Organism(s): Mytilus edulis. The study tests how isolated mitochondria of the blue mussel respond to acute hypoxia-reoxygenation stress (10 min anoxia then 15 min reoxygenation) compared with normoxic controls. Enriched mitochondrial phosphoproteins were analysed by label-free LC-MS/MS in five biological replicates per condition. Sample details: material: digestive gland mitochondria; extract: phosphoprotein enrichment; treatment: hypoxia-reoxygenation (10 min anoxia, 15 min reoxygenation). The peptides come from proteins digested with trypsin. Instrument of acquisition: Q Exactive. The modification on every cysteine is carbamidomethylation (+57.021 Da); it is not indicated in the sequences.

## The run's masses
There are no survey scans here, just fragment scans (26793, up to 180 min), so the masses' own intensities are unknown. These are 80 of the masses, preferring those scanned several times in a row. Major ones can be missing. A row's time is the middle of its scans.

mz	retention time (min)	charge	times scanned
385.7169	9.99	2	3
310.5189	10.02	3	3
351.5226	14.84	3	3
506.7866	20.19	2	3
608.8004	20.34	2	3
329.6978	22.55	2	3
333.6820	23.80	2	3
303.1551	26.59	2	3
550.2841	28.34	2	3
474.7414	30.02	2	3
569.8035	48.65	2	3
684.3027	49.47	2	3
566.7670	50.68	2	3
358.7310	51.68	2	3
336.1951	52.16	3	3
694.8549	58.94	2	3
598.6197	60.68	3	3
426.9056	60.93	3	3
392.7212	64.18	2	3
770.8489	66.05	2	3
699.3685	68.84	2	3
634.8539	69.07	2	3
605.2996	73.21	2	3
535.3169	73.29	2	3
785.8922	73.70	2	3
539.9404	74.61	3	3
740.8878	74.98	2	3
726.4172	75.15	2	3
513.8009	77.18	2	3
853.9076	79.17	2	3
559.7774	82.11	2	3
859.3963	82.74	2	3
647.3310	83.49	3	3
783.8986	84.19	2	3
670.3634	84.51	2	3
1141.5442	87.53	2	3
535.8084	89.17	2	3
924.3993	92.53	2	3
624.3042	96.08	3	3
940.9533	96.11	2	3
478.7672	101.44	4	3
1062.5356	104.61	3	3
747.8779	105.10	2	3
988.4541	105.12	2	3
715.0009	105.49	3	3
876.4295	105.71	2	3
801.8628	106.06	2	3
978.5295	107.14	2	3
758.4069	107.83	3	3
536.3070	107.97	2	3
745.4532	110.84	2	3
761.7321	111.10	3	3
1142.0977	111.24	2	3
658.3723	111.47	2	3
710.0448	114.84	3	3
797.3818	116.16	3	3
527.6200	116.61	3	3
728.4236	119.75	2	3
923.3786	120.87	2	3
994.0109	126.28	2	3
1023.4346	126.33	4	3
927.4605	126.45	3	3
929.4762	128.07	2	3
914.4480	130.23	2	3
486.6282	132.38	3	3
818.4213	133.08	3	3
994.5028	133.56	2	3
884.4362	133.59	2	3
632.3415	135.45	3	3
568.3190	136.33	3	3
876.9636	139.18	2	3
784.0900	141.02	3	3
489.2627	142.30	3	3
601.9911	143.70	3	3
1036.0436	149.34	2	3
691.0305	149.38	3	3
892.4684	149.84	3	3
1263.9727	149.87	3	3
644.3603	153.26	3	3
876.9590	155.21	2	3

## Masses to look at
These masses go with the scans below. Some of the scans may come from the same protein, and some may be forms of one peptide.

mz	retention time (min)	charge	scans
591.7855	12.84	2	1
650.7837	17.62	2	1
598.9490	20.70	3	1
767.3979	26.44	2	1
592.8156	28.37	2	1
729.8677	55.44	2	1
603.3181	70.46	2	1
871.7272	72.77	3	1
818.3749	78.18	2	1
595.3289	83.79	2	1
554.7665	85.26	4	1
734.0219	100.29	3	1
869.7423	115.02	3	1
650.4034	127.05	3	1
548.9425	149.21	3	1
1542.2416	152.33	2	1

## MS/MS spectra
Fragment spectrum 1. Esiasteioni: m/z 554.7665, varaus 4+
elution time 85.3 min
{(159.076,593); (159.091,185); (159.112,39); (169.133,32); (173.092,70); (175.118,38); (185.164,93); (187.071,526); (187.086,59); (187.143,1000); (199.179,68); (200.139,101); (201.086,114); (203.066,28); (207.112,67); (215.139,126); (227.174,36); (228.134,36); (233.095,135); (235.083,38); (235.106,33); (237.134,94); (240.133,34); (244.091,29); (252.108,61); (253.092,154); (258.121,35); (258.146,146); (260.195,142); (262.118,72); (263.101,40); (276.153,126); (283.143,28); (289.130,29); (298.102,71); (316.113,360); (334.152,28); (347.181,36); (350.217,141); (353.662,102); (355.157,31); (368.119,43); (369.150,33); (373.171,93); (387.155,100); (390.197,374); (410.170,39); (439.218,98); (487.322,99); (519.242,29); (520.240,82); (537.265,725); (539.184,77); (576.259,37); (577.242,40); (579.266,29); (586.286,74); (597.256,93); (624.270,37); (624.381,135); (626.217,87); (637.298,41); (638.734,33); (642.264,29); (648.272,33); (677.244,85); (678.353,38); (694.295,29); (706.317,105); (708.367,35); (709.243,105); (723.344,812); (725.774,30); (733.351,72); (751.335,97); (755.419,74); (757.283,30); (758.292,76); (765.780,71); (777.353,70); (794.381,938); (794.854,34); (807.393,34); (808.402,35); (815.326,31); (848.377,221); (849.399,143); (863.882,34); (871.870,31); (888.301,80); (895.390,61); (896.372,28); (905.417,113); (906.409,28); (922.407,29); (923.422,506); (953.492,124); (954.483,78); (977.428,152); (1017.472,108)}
Matched peaks:
260.195  y2 +IK
187.143  y3^2+ +L
487.322  y4 +N
624.381  y5 +H
755.419  y6 +M
1017.472  y8 +DM(ox)
895.390  y15^2+
597.256  y15^3+
215.139  b2 +TI
577.242  b15^3+
Proposed sequence: TIIVHDDGNSFDM(ox)MHNLIK
Estimated confidence: fairly confident

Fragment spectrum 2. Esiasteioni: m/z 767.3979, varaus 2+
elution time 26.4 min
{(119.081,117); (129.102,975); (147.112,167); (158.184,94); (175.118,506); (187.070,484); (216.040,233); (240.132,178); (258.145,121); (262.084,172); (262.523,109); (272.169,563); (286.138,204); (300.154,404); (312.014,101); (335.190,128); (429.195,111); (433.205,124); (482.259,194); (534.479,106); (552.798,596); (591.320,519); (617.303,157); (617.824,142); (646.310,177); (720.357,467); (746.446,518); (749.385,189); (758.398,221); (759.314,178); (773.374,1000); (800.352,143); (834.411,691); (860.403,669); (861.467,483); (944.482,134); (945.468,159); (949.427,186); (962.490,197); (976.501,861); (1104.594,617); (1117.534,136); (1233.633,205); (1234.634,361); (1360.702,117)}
Matched peaks:
175.118  y1 +R
746.446  y6
861.467  y7 +D
976.501  y8 +D
1104.594  y9 +K
552.798  y9^2+
1233.633  y10 +E
187.070  b2 +DA
300.154  b3 +L
429.195  b4 +E
1234.634  y10 iso1
Proposed sequence: DALEKDDTTIQKR isolated at M+1
Estimated confidence: confident

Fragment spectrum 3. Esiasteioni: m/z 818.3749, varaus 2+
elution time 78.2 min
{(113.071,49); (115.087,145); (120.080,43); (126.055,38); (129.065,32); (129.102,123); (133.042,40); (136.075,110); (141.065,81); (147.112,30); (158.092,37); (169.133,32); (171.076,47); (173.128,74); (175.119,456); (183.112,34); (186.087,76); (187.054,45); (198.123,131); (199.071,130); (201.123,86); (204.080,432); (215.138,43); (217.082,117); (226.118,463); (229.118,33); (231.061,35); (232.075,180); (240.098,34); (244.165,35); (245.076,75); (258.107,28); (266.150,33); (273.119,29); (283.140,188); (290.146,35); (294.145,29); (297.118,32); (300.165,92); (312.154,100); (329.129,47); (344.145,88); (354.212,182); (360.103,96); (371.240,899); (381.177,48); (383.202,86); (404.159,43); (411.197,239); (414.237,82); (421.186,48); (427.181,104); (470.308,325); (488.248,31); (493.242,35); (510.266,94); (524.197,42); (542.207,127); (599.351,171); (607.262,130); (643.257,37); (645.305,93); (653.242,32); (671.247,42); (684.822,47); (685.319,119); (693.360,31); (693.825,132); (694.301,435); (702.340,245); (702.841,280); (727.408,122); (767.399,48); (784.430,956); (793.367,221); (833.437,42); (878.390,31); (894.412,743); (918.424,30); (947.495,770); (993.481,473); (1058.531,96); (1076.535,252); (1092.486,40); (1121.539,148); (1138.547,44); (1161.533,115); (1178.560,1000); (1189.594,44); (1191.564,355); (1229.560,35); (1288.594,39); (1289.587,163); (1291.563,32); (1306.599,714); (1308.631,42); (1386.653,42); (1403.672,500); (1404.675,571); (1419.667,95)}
Matched peaks:
175.119  y1 +R
371.240  y3 +PV
470.308  y4 +V
599.351  y5 +E
727.408  y6 +Q
784.430  y7 +G
947.495  y8 +Y
1076.535  y9 +E
1191.564  y10 +D
1306.599  y11 +D
1419.667  y12 +L
217.082  b2 +ES
158.092  y1-17
354.212  y3-17
767.399  y7-17
1058.531  y9-18
199.071  b2-18
312.154  b3-18
427.181  b4-18
542.207  b5-18
671.247  b6-18
173.128  internal SL-28
183.112  internal SL-18
186.087  internal GQ
201.123  internal SL
229.118  internal LD
231.061  internal DD
240.098  internal QE-18
245.076  internal DE
258.107  internal QE
344.145  internal LDD
360.103  internal DDE
136.075  immonium Y
Proposed sequence: ESLDDEYGQEVPVR
Estimated confidence: confident

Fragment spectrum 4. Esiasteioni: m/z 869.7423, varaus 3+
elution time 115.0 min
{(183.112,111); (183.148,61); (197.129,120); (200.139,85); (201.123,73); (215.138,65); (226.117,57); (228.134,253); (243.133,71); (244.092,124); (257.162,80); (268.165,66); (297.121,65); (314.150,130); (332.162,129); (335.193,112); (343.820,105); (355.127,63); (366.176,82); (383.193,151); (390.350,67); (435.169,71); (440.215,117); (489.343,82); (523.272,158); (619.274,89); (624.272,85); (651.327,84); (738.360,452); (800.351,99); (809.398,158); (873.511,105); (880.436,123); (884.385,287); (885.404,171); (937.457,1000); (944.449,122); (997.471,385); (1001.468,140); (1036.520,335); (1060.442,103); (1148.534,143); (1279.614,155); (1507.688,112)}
Matched peaks:
335.193  y3 +TSK
523.272  y5 +ST
651.327  y6 +Q
738.360  y7 +S
809.398  y8 +A
880.436  y9 +A
937.457  y10 +G
1036.520  y11 +V
1279.614  y14 +DGA
201.123  b2 +VT
332.162  b3 +M
1060.442  b9
183.112  b2-18
314.150  b3-18
197.129  internal PV
228.134  internal GAV
244.092  internal ADG
268.165  internal PVA
383.193  internal PVAD
435.169  internal TMMA
440.215  internal PVADG
Proposed sequence: VTMMASYFEPVADGAVGAASQSTTSK isolated at M+1
Estimated confidence: fairly confident

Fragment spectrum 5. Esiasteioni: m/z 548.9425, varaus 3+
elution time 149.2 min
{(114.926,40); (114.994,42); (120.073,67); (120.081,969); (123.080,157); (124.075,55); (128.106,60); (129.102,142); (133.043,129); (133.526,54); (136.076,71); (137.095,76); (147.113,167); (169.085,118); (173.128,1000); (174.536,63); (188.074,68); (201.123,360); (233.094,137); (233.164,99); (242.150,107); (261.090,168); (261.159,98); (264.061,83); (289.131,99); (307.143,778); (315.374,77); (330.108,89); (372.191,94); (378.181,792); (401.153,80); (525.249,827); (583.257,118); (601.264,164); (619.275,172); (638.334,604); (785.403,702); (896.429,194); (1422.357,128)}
Matched peaks:
147.113  y1 +K
307.143  y2 +C
378.181  y3 +A
525.249  y4 +F
638.334  y5 +L
785.403  y6 +F
201.123  b2 +TV
619.275  b6
129.102  y1-18
289.131  y2-18
896.429  y7-17
601.264  b6-18
173.128  a2
233.094  internal ME-28
233.164  internal FL-28
242.150  internal LQ
261.090  internal ME
261.159  internal FL
120.081  immonium F
133.043  immonium C(cam)
Proposed sequence: TVMESALQFLFACK
Estimated confidence: confident

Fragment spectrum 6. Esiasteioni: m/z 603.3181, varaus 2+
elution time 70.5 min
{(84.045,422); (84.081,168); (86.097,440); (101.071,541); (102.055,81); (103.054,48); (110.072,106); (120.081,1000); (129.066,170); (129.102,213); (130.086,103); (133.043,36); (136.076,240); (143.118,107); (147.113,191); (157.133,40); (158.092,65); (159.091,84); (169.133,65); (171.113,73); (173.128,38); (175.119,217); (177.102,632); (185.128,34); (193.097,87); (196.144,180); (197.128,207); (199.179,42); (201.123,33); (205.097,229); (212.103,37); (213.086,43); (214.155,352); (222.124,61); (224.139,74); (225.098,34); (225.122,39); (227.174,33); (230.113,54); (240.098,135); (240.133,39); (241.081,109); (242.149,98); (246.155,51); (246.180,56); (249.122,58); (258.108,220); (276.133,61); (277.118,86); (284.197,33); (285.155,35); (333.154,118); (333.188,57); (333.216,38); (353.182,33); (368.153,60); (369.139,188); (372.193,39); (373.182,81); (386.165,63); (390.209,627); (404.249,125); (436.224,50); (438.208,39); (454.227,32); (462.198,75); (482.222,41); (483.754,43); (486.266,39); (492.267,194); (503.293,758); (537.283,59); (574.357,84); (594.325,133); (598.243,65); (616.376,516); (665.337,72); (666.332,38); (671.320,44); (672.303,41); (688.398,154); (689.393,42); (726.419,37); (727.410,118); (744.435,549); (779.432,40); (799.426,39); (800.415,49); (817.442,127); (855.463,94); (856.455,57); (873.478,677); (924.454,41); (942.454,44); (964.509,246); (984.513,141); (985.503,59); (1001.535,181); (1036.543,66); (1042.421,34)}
Matched peaks:
175.119  y1 +R
246.155  y2 +A
333.188  y3 +S
390.209  y4 +G
503.293  y5 +I
616.376  y6 +I
744.435  y7 +Q
873.478  y8 +E
1001.535  y9 +Q
205.097  b2 +GF
333.154  b3 +Q
462.198  b4 +E
158.092  y1-17
373.182  y4-17
486.266  y5-17
726.419  y7-18
727.410  y7-17
855.463  y8-18
856.455  y8-17
984.513  y9-17
492.267  y9-18^2+
177.102  a2
143.118  internal IG-28
171.113  internal IG
199.179  internal II-28
214.155  internal QI-28
227.174  internal II
230.113  internal QE-28
240.098  internal QE-18
242.149  internal QI
258.108  internal QE
276.133  internal FQ
284.197  internal IIG
368.153  internal QEQ-18
386.165  internal QEQ
84.045  immonium E-18
86.097  immonium L/I
101.071  immonium Q
102.055  immonium E
120.081  immonium F
Proposed sequence: GFQEQIIGSAR
Estimated confidence: confident

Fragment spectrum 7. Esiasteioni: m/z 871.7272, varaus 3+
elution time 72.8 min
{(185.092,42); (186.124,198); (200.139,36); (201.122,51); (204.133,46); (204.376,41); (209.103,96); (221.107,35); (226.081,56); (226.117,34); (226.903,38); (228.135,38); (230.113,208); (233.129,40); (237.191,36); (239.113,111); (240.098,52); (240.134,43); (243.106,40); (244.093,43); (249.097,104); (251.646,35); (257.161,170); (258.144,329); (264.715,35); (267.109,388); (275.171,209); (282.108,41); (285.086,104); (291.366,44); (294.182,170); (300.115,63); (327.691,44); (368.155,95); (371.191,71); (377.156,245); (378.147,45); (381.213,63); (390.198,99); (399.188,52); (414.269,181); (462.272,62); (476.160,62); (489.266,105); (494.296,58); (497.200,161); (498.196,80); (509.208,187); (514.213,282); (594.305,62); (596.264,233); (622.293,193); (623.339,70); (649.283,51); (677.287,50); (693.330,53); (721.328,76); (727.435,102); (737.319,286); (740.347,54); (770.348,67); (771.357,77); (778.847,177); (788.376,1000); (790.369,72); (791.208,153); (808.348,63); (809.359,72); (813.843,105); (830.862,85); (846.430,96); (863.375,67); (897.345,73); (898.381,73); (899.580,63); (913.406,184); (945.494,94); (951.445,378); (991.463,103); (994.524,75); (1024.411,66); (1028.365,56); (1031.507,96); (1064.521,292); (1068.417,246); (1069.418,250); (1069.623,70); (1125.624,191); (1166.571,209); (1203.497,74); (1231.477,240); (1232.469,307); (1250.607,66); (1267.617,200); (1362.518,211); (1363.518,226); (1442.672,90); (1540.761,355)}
Matched peaks: no assignments
Proposed sequence: no confident match

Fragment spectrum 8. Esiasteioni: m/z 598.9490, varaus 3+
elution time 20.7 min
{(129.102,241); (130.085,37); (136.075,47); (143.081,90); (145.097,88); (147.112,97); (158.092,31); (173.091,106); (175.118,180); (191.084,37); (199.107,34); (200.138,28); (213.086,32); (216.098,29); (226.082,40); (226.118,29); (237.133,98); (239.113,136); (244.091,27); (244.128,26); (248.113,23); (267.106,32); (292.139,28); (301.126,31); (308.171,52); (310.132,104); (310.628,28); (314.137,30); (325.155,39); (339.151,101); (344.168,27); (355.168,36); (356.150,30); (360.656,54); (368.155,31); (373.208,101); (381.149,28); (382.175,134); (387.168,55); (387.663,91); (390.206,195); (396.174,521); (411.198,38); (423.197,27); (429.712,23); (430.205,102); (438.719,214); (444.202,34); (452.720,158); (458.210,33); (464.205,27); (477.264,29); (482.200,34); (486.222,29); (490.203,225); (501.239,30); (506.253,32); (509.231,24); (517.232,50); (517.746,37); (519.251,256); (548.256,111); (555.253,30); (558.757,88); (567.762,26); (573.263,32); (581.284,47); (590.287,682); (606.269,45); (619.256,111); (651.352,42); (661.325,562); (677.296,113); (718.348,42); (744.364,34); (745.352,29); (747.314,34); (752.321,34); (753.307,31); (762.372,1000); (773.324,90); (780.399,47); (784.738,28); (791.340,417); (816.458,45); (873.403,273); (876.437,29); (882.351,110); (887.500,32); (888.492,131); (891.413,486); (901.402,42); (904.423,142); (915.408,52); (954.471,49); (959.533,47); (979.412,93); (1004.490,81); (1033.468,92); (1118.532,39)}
Matched peaks:
175.118  y1 +R
390.206  y3 +NT
519.251  y4 +E
590.287  y5 +A
661.325  y6 +A
762.372  y7 +T
891.413  y8 +E
1004.490  y9 +I
1118.532  y10 +N
173.091  b2 +AT
411.198  b4 +HT
548.256  b5 +H
677.296  b6 +E
339.151  b6^2+
791.340  b7 +N
396.174  b7^2+
904.423  b8 +I
452.720  b8^2+
1033.468  b9 +E
517.232  b9^2+
567.762  b10^2+ +T
158.092  y1-17
501.239  y4-18
573.263  y5-17
744.364  y7-18
745.352  y7-17
873.403  y8-18
292.139  b3-18
773.324  b7-18
387.168  b7-18^2+
387.663  b7-17^2+
444.202  b8-17^2+
558.757  b10-18^2+
145.097  a2
143.081  internal AA
216.098  internal NT
226.082  internal EN-18
226.118  internal TAA-18
239.113  internal TH
244.091  internal EN
244.128  internal TAA
267.106  internal HE
368.155  internal THE
381.149  internal HEN
482.200  internal THEN
Proposed sequence: ATHTHENIETAAENTR
Estimated confidence: confident

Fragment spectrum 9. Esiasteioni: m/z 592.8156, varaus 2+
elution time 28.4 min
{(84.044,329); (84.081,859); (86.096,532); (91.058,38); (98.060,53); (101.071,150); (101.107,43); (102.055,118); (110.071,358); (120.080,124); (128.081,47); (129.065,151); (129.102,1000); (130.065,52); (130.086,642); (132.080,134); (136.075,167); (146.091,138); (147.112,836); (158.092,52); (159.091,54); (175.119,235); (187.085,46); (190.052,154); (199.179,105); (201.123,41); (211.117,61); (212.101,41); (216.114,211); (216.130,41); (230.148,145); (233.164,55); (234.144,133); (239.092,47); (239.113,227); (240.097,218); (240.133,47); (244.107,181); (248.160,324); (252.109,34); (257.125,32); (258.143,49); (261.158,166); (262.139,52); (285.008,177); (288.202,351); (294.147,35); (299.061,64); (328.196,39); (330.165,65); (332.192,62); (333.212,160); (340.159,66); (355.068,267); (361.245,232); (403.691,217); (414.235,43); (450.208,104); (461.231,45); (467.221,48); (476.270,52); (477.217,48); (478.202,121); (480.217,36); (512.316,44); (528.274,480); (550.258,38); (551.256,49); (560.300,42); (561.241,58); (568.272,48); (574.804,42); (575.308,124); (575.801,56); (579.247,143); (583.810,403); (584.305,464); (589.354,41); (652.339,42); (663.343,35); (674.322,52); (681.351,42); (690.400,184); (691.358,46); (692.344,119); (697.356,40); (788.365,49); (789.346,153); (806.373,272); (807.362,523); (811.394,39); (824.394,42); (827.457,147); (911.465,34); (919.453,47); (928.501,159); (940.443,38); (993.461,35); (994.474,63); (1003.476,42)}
Matched peaks:
147.112  y1 +K
248.160  y2 +T
361.245  y3 +L
476.270  y4 +D
589.354  y5 +L
690.400  y6 +T
827.457  y7 +H
414.235  y7^2+
928.501  y8 +T
257.125  b2 +QQ
824.394  b7
129.102  y1-18
130.086  y1-17
230.148  y2-18
239.113  b2-18
240.097  b2-17
340.159  b3-18
477.217  b4-18
478.202  b4-17
579.247  b5-17
691.358  b6-18
692.344  b6-17
806.373  b7-18
807.362  b7-17
403.691  b7-18^2+
919.453  b8-18
101.071  a1
583.810  precursor-18^2+
584.305  precursor-17^2+
330.165  internal TLD
467.221  internal HTLD
84.044  immonium Q-17
84.081  immonium K-17
86.096  immonium L/I
101.107  immonium K
110.071  immonium H
Proposed sequence: QQTHTLDLTK
Estimated confidence: confident

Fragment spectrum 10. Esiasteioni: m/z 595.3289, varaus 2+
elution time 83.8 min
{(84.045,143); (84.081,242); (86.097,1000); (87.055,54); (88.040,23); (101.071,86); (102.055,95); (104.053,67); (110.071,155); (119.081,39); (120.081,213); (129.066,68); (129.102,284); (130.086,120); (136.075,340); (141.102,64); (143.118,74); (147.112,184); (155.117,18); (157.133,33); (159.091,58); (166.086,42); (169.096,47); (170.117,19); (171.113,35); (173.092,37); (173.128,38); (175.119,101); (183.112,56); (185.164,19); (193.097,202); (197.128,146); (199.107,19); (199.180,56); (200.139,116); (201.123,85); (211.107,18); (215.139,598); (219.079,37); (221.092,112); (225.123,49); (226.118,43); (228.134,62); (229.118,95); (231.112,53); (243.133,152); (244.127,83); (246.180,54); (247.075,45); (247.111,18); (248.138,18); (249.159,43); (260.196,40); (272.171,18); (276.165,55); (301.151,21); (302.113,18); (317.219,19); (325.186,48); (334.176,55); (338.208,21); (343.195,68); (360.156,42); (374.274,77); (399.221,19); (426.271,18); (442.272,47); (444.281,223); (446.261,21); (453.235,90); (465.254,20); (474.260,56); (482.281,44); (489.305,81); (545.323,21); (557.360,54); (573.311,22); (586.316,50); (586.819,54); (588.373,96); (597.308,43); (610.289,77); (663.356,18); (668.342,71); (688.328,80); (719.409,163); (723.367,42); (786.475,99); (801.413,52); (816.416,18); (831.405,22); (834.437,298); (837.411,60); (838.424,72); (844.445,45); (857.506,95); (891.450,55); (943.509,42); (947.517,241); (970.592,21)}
Matched peaks:
147.112  y1 +K
246.180  y2 +V
374.274  y3 +K
489.305  y4 +D
588.373  y5 +V
719.409  y6 +M
834.437  y7 +D
947.517  y8 +L
474.260  y8^2+
243.133  b2 +EI
129.102  y1-18
130.086  y1-17
816.416  y7-18
465.254  y8-18^2+
225.123  b2-18
338.208  b3-18
453.235  b4-18
102.055  a1
215.139  a2
586.316  precursor-18^2+
586.819  precursor-17^2+
201.123  internal LD-28
219.079  internal DM-28
229.118  internal LD
244.127  internal DK
247.075  internal DM
343.195  internal VDK
360.156  internal LDM
84.045  immonium E-18
84.081  immonium K-17
86.097  immonium L/I
88.040  immonium D
104.053  immonium M
Proposed sequence: EILDMVDKVK
Estimated confidence: confident

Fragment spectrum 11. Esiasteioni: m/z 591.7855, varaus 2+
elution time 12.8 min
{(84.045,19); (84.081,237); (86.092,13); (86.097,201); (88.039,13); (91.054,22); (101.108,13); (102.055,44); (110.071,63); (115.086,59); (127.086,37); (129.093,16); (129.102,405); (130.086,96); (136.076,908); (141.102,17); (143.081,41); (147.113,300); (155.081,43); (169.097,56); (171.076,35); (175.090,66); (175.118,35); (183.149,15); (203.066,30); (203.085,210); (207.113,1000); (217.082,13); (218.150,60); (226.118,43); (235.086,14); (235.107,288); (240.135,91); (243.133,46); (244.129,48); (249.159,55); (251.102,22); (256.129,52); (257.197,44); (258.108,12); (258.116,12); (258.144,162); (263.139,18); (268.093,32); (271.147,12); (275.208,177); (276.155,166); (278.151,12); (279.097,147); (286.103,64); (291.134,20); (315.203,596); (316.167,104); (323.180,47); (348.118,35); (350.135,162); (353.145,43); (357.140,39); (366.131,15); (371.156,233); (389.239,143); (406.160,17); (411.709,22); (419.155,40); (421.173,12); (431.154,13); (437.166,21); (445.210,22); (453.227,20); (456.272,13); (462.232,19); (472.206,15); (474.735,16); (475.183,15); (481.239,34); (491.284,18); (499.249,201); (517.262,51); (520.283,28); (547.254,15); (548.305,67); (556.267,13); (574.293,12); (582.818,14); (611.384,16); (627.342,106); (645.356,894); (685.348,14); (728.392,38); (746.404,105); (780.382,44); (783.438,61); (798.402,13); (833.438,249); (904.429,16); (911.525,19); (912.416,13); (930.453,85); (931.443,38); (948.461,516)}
Matched peaks:
147.113  y1 +K
275.208  y2 +K
491.284  y4 +TD
548.305  y5 +G
645.356  y6 +P
323.180  y6^2+
746.404  y7 +T
833.438  y8 +S
948.461  y9 +D
474.735  y9^2+
556.267  y10^2+ +Y
235.107  b2 +AY
350.135  b3 +D
437.166  b4 +S
129.102  y1-18
130.086  y1-17
257.197  y2-18
627.342  y6-18
728.392  y7-18
930.453  y9-18
931.443  y9-17
419.155  b4-18
207.113  a2
127.086  internal PG-28
155.081  internal PG
203.066  internal DS
217.082  internal TD
244.129  internal DK
251.102  internal YD-28
256.129  internal TPG
279.097  internal YD
348.118  internal YDS-18
366.131  internal YDS
371.156  internal PGTD
499.249  internal PGTDK
84.081  immonium K-17
88.039  immonium D
101.108  immonium K
136.076  immonium Y
Proposed sequence: AYDSTPGTDKK
Estimated confidence: confident

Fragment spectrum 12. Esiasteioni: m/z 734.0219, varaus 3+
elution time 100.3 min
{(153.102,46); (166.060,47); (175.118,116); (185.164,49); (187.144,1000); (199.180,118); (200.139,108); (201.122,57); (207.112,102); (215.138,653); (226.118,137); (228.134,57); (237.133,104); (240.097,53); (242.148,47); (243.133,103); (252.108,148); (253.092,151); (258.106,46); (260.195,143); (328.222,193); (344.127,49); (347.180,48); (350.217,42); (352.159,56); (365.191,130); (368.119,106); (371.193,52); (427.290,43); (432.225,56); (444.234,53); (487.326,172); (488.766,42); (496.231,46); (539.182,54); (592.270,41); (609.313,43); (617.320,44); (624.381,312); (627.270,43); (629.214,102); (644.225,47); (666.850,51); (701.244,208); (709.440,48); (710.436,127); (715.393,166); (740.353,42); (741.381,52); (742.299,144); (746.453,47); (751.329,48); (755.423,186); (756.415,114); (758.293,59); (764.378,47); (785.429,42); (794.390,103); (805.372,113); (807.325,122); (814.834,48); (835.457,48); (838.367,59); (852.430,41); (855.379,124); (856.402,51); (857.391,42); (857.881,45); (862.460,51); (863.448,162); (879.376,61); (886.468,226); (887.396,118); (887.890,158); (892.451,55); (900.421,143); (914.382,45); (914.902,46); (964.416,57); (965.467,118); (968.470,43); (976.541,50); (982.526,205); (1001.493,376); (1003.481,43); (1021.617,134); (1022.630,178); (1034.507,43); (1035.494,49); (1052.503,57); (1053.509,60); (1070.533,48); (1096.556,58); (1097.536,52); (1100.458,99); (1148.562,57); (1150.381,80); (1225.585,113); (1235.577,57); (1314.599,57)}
Relative to scan 1, this peptide measures about 15.99 Da lighter. The peaks in common include that scan's b2, y2, y3^2+, y4, y5 and y6. Moved by the same mass, divided by the ion's charge: that scan's y8 to 1001.493, y15^2+ to 887.396.
Matched peaks:
260.195  y2 +IK
187.144  y3^2+ +L
487.326  y4 +N
624.381  y5 +H
755.423  y6 +M
886.468  y7 +M
1001.493  y8 +D
1148.562  y9 +F
1235.577  y10 +S
887.396  y15^2+
215.138  b2 +TI
328.222  b3 +I
427.290  b4 +V
794.390  b7 +HDD
965.467  b9 +GN
1052.503  b10 +S
1314.599  b12 +FD
914.382  b16^2+
1034.507  b10-18
1035.494  b10-17
350.217  internal IVH
352.159  internal VHD
365.191  internal HNL
368.119  internal HDD
496.231  internal MHNL
887.890  y15^2+ iso1
1053.509  b10 iso1
Proposed sequence: TIIVHDDGNSFDMMHNLIK
Estimated confidence: confident

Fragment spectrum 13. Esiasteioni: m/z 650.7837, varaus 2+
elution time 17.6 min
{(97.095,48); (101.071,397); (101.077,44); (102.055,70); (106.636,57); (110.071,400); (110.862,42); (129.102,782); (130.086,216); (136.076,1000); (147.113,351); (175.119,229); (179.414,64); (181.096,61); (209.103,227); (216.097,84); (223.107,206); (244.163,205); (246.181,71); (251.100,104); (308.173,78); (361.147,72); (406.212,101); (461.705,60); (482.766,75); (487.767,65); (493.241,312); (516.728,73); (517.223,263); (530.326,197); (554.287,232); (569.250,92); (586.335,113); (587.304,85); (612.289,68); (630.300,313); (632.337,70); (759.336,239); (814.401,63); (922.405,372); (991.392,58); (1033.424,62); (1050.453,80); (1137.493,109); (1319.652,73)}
Matched peaks:
147.113  y1 +K
246.181  y2 +V
406.212  y3 +C
493.241  y4 +S
630.300  y5 +H
759.336  y6 +E
922.405  y7 +Y
461.705  y7^2+
1050.453  y8 +Q
1137.493  y9 +S
569.250  y9^2+
251.100  b2 +YS
129.102  y1-18
130.086  y1-17
612.289  y5-18
1033.424  y8-17
516.728  y8-18^2+
517.223  y8-17^2+
361.147  b3-18
223.107  a2
216.097  internal SQ
101.071  immonium Q
102.055  immonium E
110.071  immonium H
136.076  immonium Y
Proposed sequence: YSQYEHSCVK
Estimated confidence: confident

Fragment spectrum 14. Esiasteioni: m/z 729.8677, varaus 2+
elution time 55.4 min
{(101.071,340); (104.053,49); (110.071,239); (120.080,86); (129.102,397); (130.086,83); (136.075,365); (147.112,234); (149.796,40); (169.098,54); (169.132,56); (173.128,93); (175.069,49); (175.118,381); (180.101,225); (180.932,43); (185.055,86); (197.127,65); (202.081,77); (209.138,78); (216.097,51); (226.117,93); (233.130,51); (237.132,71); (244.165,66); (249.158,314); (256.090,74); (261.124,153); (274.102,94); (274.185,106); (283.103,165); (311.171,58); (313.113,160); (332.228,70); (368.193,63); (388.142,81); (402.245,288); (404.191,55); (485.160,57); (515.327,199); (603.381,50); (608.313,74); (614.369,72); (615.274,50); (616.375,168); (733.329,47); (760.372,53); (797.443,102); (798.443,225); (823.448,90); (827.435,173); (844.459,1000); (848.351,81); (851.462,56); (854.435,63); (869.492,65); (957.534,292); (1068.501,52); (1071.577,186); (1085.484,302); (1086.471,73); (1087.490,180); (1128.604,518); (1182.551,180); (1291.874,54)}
Matched peaks:
175.118  y1 +R
274.185  y2 +V
402.245  y3 +Q
515.327  y4 +I
616.375  y5 +T
844.459  y7 +NN
957.534  y8 +I
1071.577  y9 +N
1128.604  y10 +G
388.142  b4
615.274  b6 +NI
827.435  y7-17
185.055  b2-18
313.113  b3-18
485.160  b5-17
175.069  a2
101.071  immonium Q
Proposed sequence: DSQGNINNTIQVR
Estimated confidence: confident

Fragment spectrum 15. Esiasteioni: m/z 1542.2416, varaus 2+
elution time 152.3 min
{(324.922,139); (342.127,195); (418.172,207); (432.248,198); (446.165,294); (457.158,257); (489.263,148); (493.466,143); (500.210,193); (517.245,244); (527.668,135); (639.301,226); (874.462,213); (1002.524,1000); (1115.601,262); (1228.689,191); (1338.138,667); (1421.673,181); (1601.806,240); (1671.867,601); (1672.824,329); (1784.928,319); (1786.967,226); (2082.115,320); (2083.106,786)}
Matched peaks:
489.263  y5
874.462  y9
1002.524  y11 +GA
1115.601  y12 +L
1228.689  y13 +L
1601.806  y16 +EN(deam)E
1672.824  y17 +A
2083.106  y21
446.165  b4
418.172  a4
342.127  internal DPE
457.158  internal DPED
639.301  internal PEDPTV
Proposed sequence: GSDWVDPEDPTVIAEN(deam)ELLGAANSIEAAAK
Estimated confidence: tentative
Alternative assignments: GSDWVDPEDPTVIAENELLGAANSIEAAAK isolated at M+1 - doubtful

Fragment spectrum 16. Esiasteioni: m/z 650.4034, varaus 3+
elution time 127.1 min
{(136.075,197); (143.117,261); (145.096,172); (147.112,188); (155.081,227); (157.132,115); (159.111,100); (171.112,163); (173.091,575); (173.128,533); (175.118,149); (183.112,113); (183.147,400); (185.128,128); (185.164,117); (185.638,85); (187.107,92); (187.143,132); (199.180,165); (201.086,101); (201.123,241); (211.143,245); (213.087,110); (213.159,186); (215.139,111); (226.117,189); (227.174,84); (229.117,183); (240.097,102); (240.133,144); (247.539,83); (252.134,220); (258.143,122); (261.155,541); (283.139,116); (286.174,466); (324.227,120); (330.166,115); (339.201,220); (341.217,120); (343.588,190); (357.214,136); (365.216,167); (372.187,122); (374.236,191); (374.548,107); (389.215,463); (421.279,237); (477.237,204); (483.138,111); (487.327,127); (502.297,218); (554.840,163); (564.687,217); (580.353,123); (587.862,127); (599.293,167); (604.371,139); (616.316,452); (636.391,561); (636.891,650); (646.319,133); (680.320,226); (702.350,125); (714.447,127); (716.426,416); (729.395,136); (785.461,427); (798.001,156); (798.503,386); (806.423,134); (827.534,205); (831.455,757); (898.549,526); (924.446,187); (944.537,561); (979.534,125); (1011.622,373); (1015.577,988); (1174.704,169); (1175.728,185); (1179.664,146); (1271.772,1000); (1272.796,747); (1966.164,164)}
Matched peaks:
147.112  y1 +K
261.155  y2 +N
374.236  y3 +L
487.327  y4 +I
714.447  y6 +QV
827.534  y7 +L
1174.704  y10 +PHL
587.862  y10^2+
1271.772  y11 +P
636.391  y11^2+
798.001  y14^2+ +PIL
564.687  y15^3+ +P
201.123  b2 +VT
258.143  b3 +G
357.214  y3-17
183.112  b2-18
240.133  b3-18
173.128  a2
252.134  internal GPP
324.227  internal PIL
341.217  internal LQV
365.216  internal GPPI
421.279  internal PPIL
636.891  y11^2+ iso1
Proposed sequence: VTGPPILPPHLLQVILNK
Estimated confidence: confident

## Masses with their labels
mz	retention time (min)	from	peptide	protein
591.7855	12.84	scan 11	AYDSTPGTDKK	TLN (A0A8S3PVA1)
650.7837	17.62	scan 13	YSQYEHSCVK	SRCR domain-containing protein (A0A8S3SWP0)
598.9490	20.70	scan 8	ATHTHENIETAAENTR	TLN (A0A8S3PVA1)
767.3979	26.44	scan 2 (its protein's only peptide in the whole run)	DALEKDDTTIQKR isolated at M+1	Cytochrome P450 (A0A8S3QR26) (rests on one peptide)
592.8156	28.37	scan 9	QQTHTLDLTK	TLN (A0A8S3PVA1)
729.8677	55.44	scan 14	DSQGNINNTIQVR	5'-AMP-activated protein kinase subunit beta-1 (A0A8S3VSW5)
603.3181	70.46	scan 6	GFQEQIIGSAR	TLN (A0A8S3PVA1)
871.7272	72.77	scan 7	unknown	-
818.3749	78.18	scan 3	ESLDDEYGQEVPVR	5'-AMP-activated protein kinase subunit beta-1 (A0A8S3VSW5)
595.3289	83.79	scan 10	EILDMVDKVK	TLN (A0A8S3PVA1)
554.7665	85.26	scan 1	TIIVHDDGNSFDM(ox)MHNLIK	HLCS (A0A8S3V5B8)
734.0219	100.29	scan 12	TIIVHDDGNSFDMMHNLIK	HLCS (A0A8S3V5B8)
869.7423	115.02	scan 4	VTMMASYFEPVADGAVGAASQSTTSK isolated at M+1	TLN (A0A8S3PVA1)
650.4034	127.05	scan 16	VTGPPILPPHLLQVILNK	5'-AMP-activated protein kinase subunit beta-1 (A0A8S3VSW5)
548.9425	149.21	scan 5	TVMESALQFLFACK	TLN (A0A8S3PVA1)
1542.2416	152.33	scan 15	GSDWVDPEDPTVIAEN(deam)ELLGAANSIEAAAK (only a guess)	TLN (A0A8S3PVA1), if the peptide is right

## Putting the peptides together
- Scans 3, 14 and 16: 3 peptides of 5'-AMP-activated protein kinase subunit beta-1 (MEDL_69227, A0A8S3VSW5). These scans cover residues 134-146, 211-224 and 230-247 of its 300 residues.
- Scans 4, 5, 6, 8, 9, 10 and 11: 7 peptides of TLN (MEDL_3170, A0A8S3PVA1). These scans cover residues 82-102, 116-165, 173-188 and 543-553 of its 944 residues. Scan 15 may belong here too.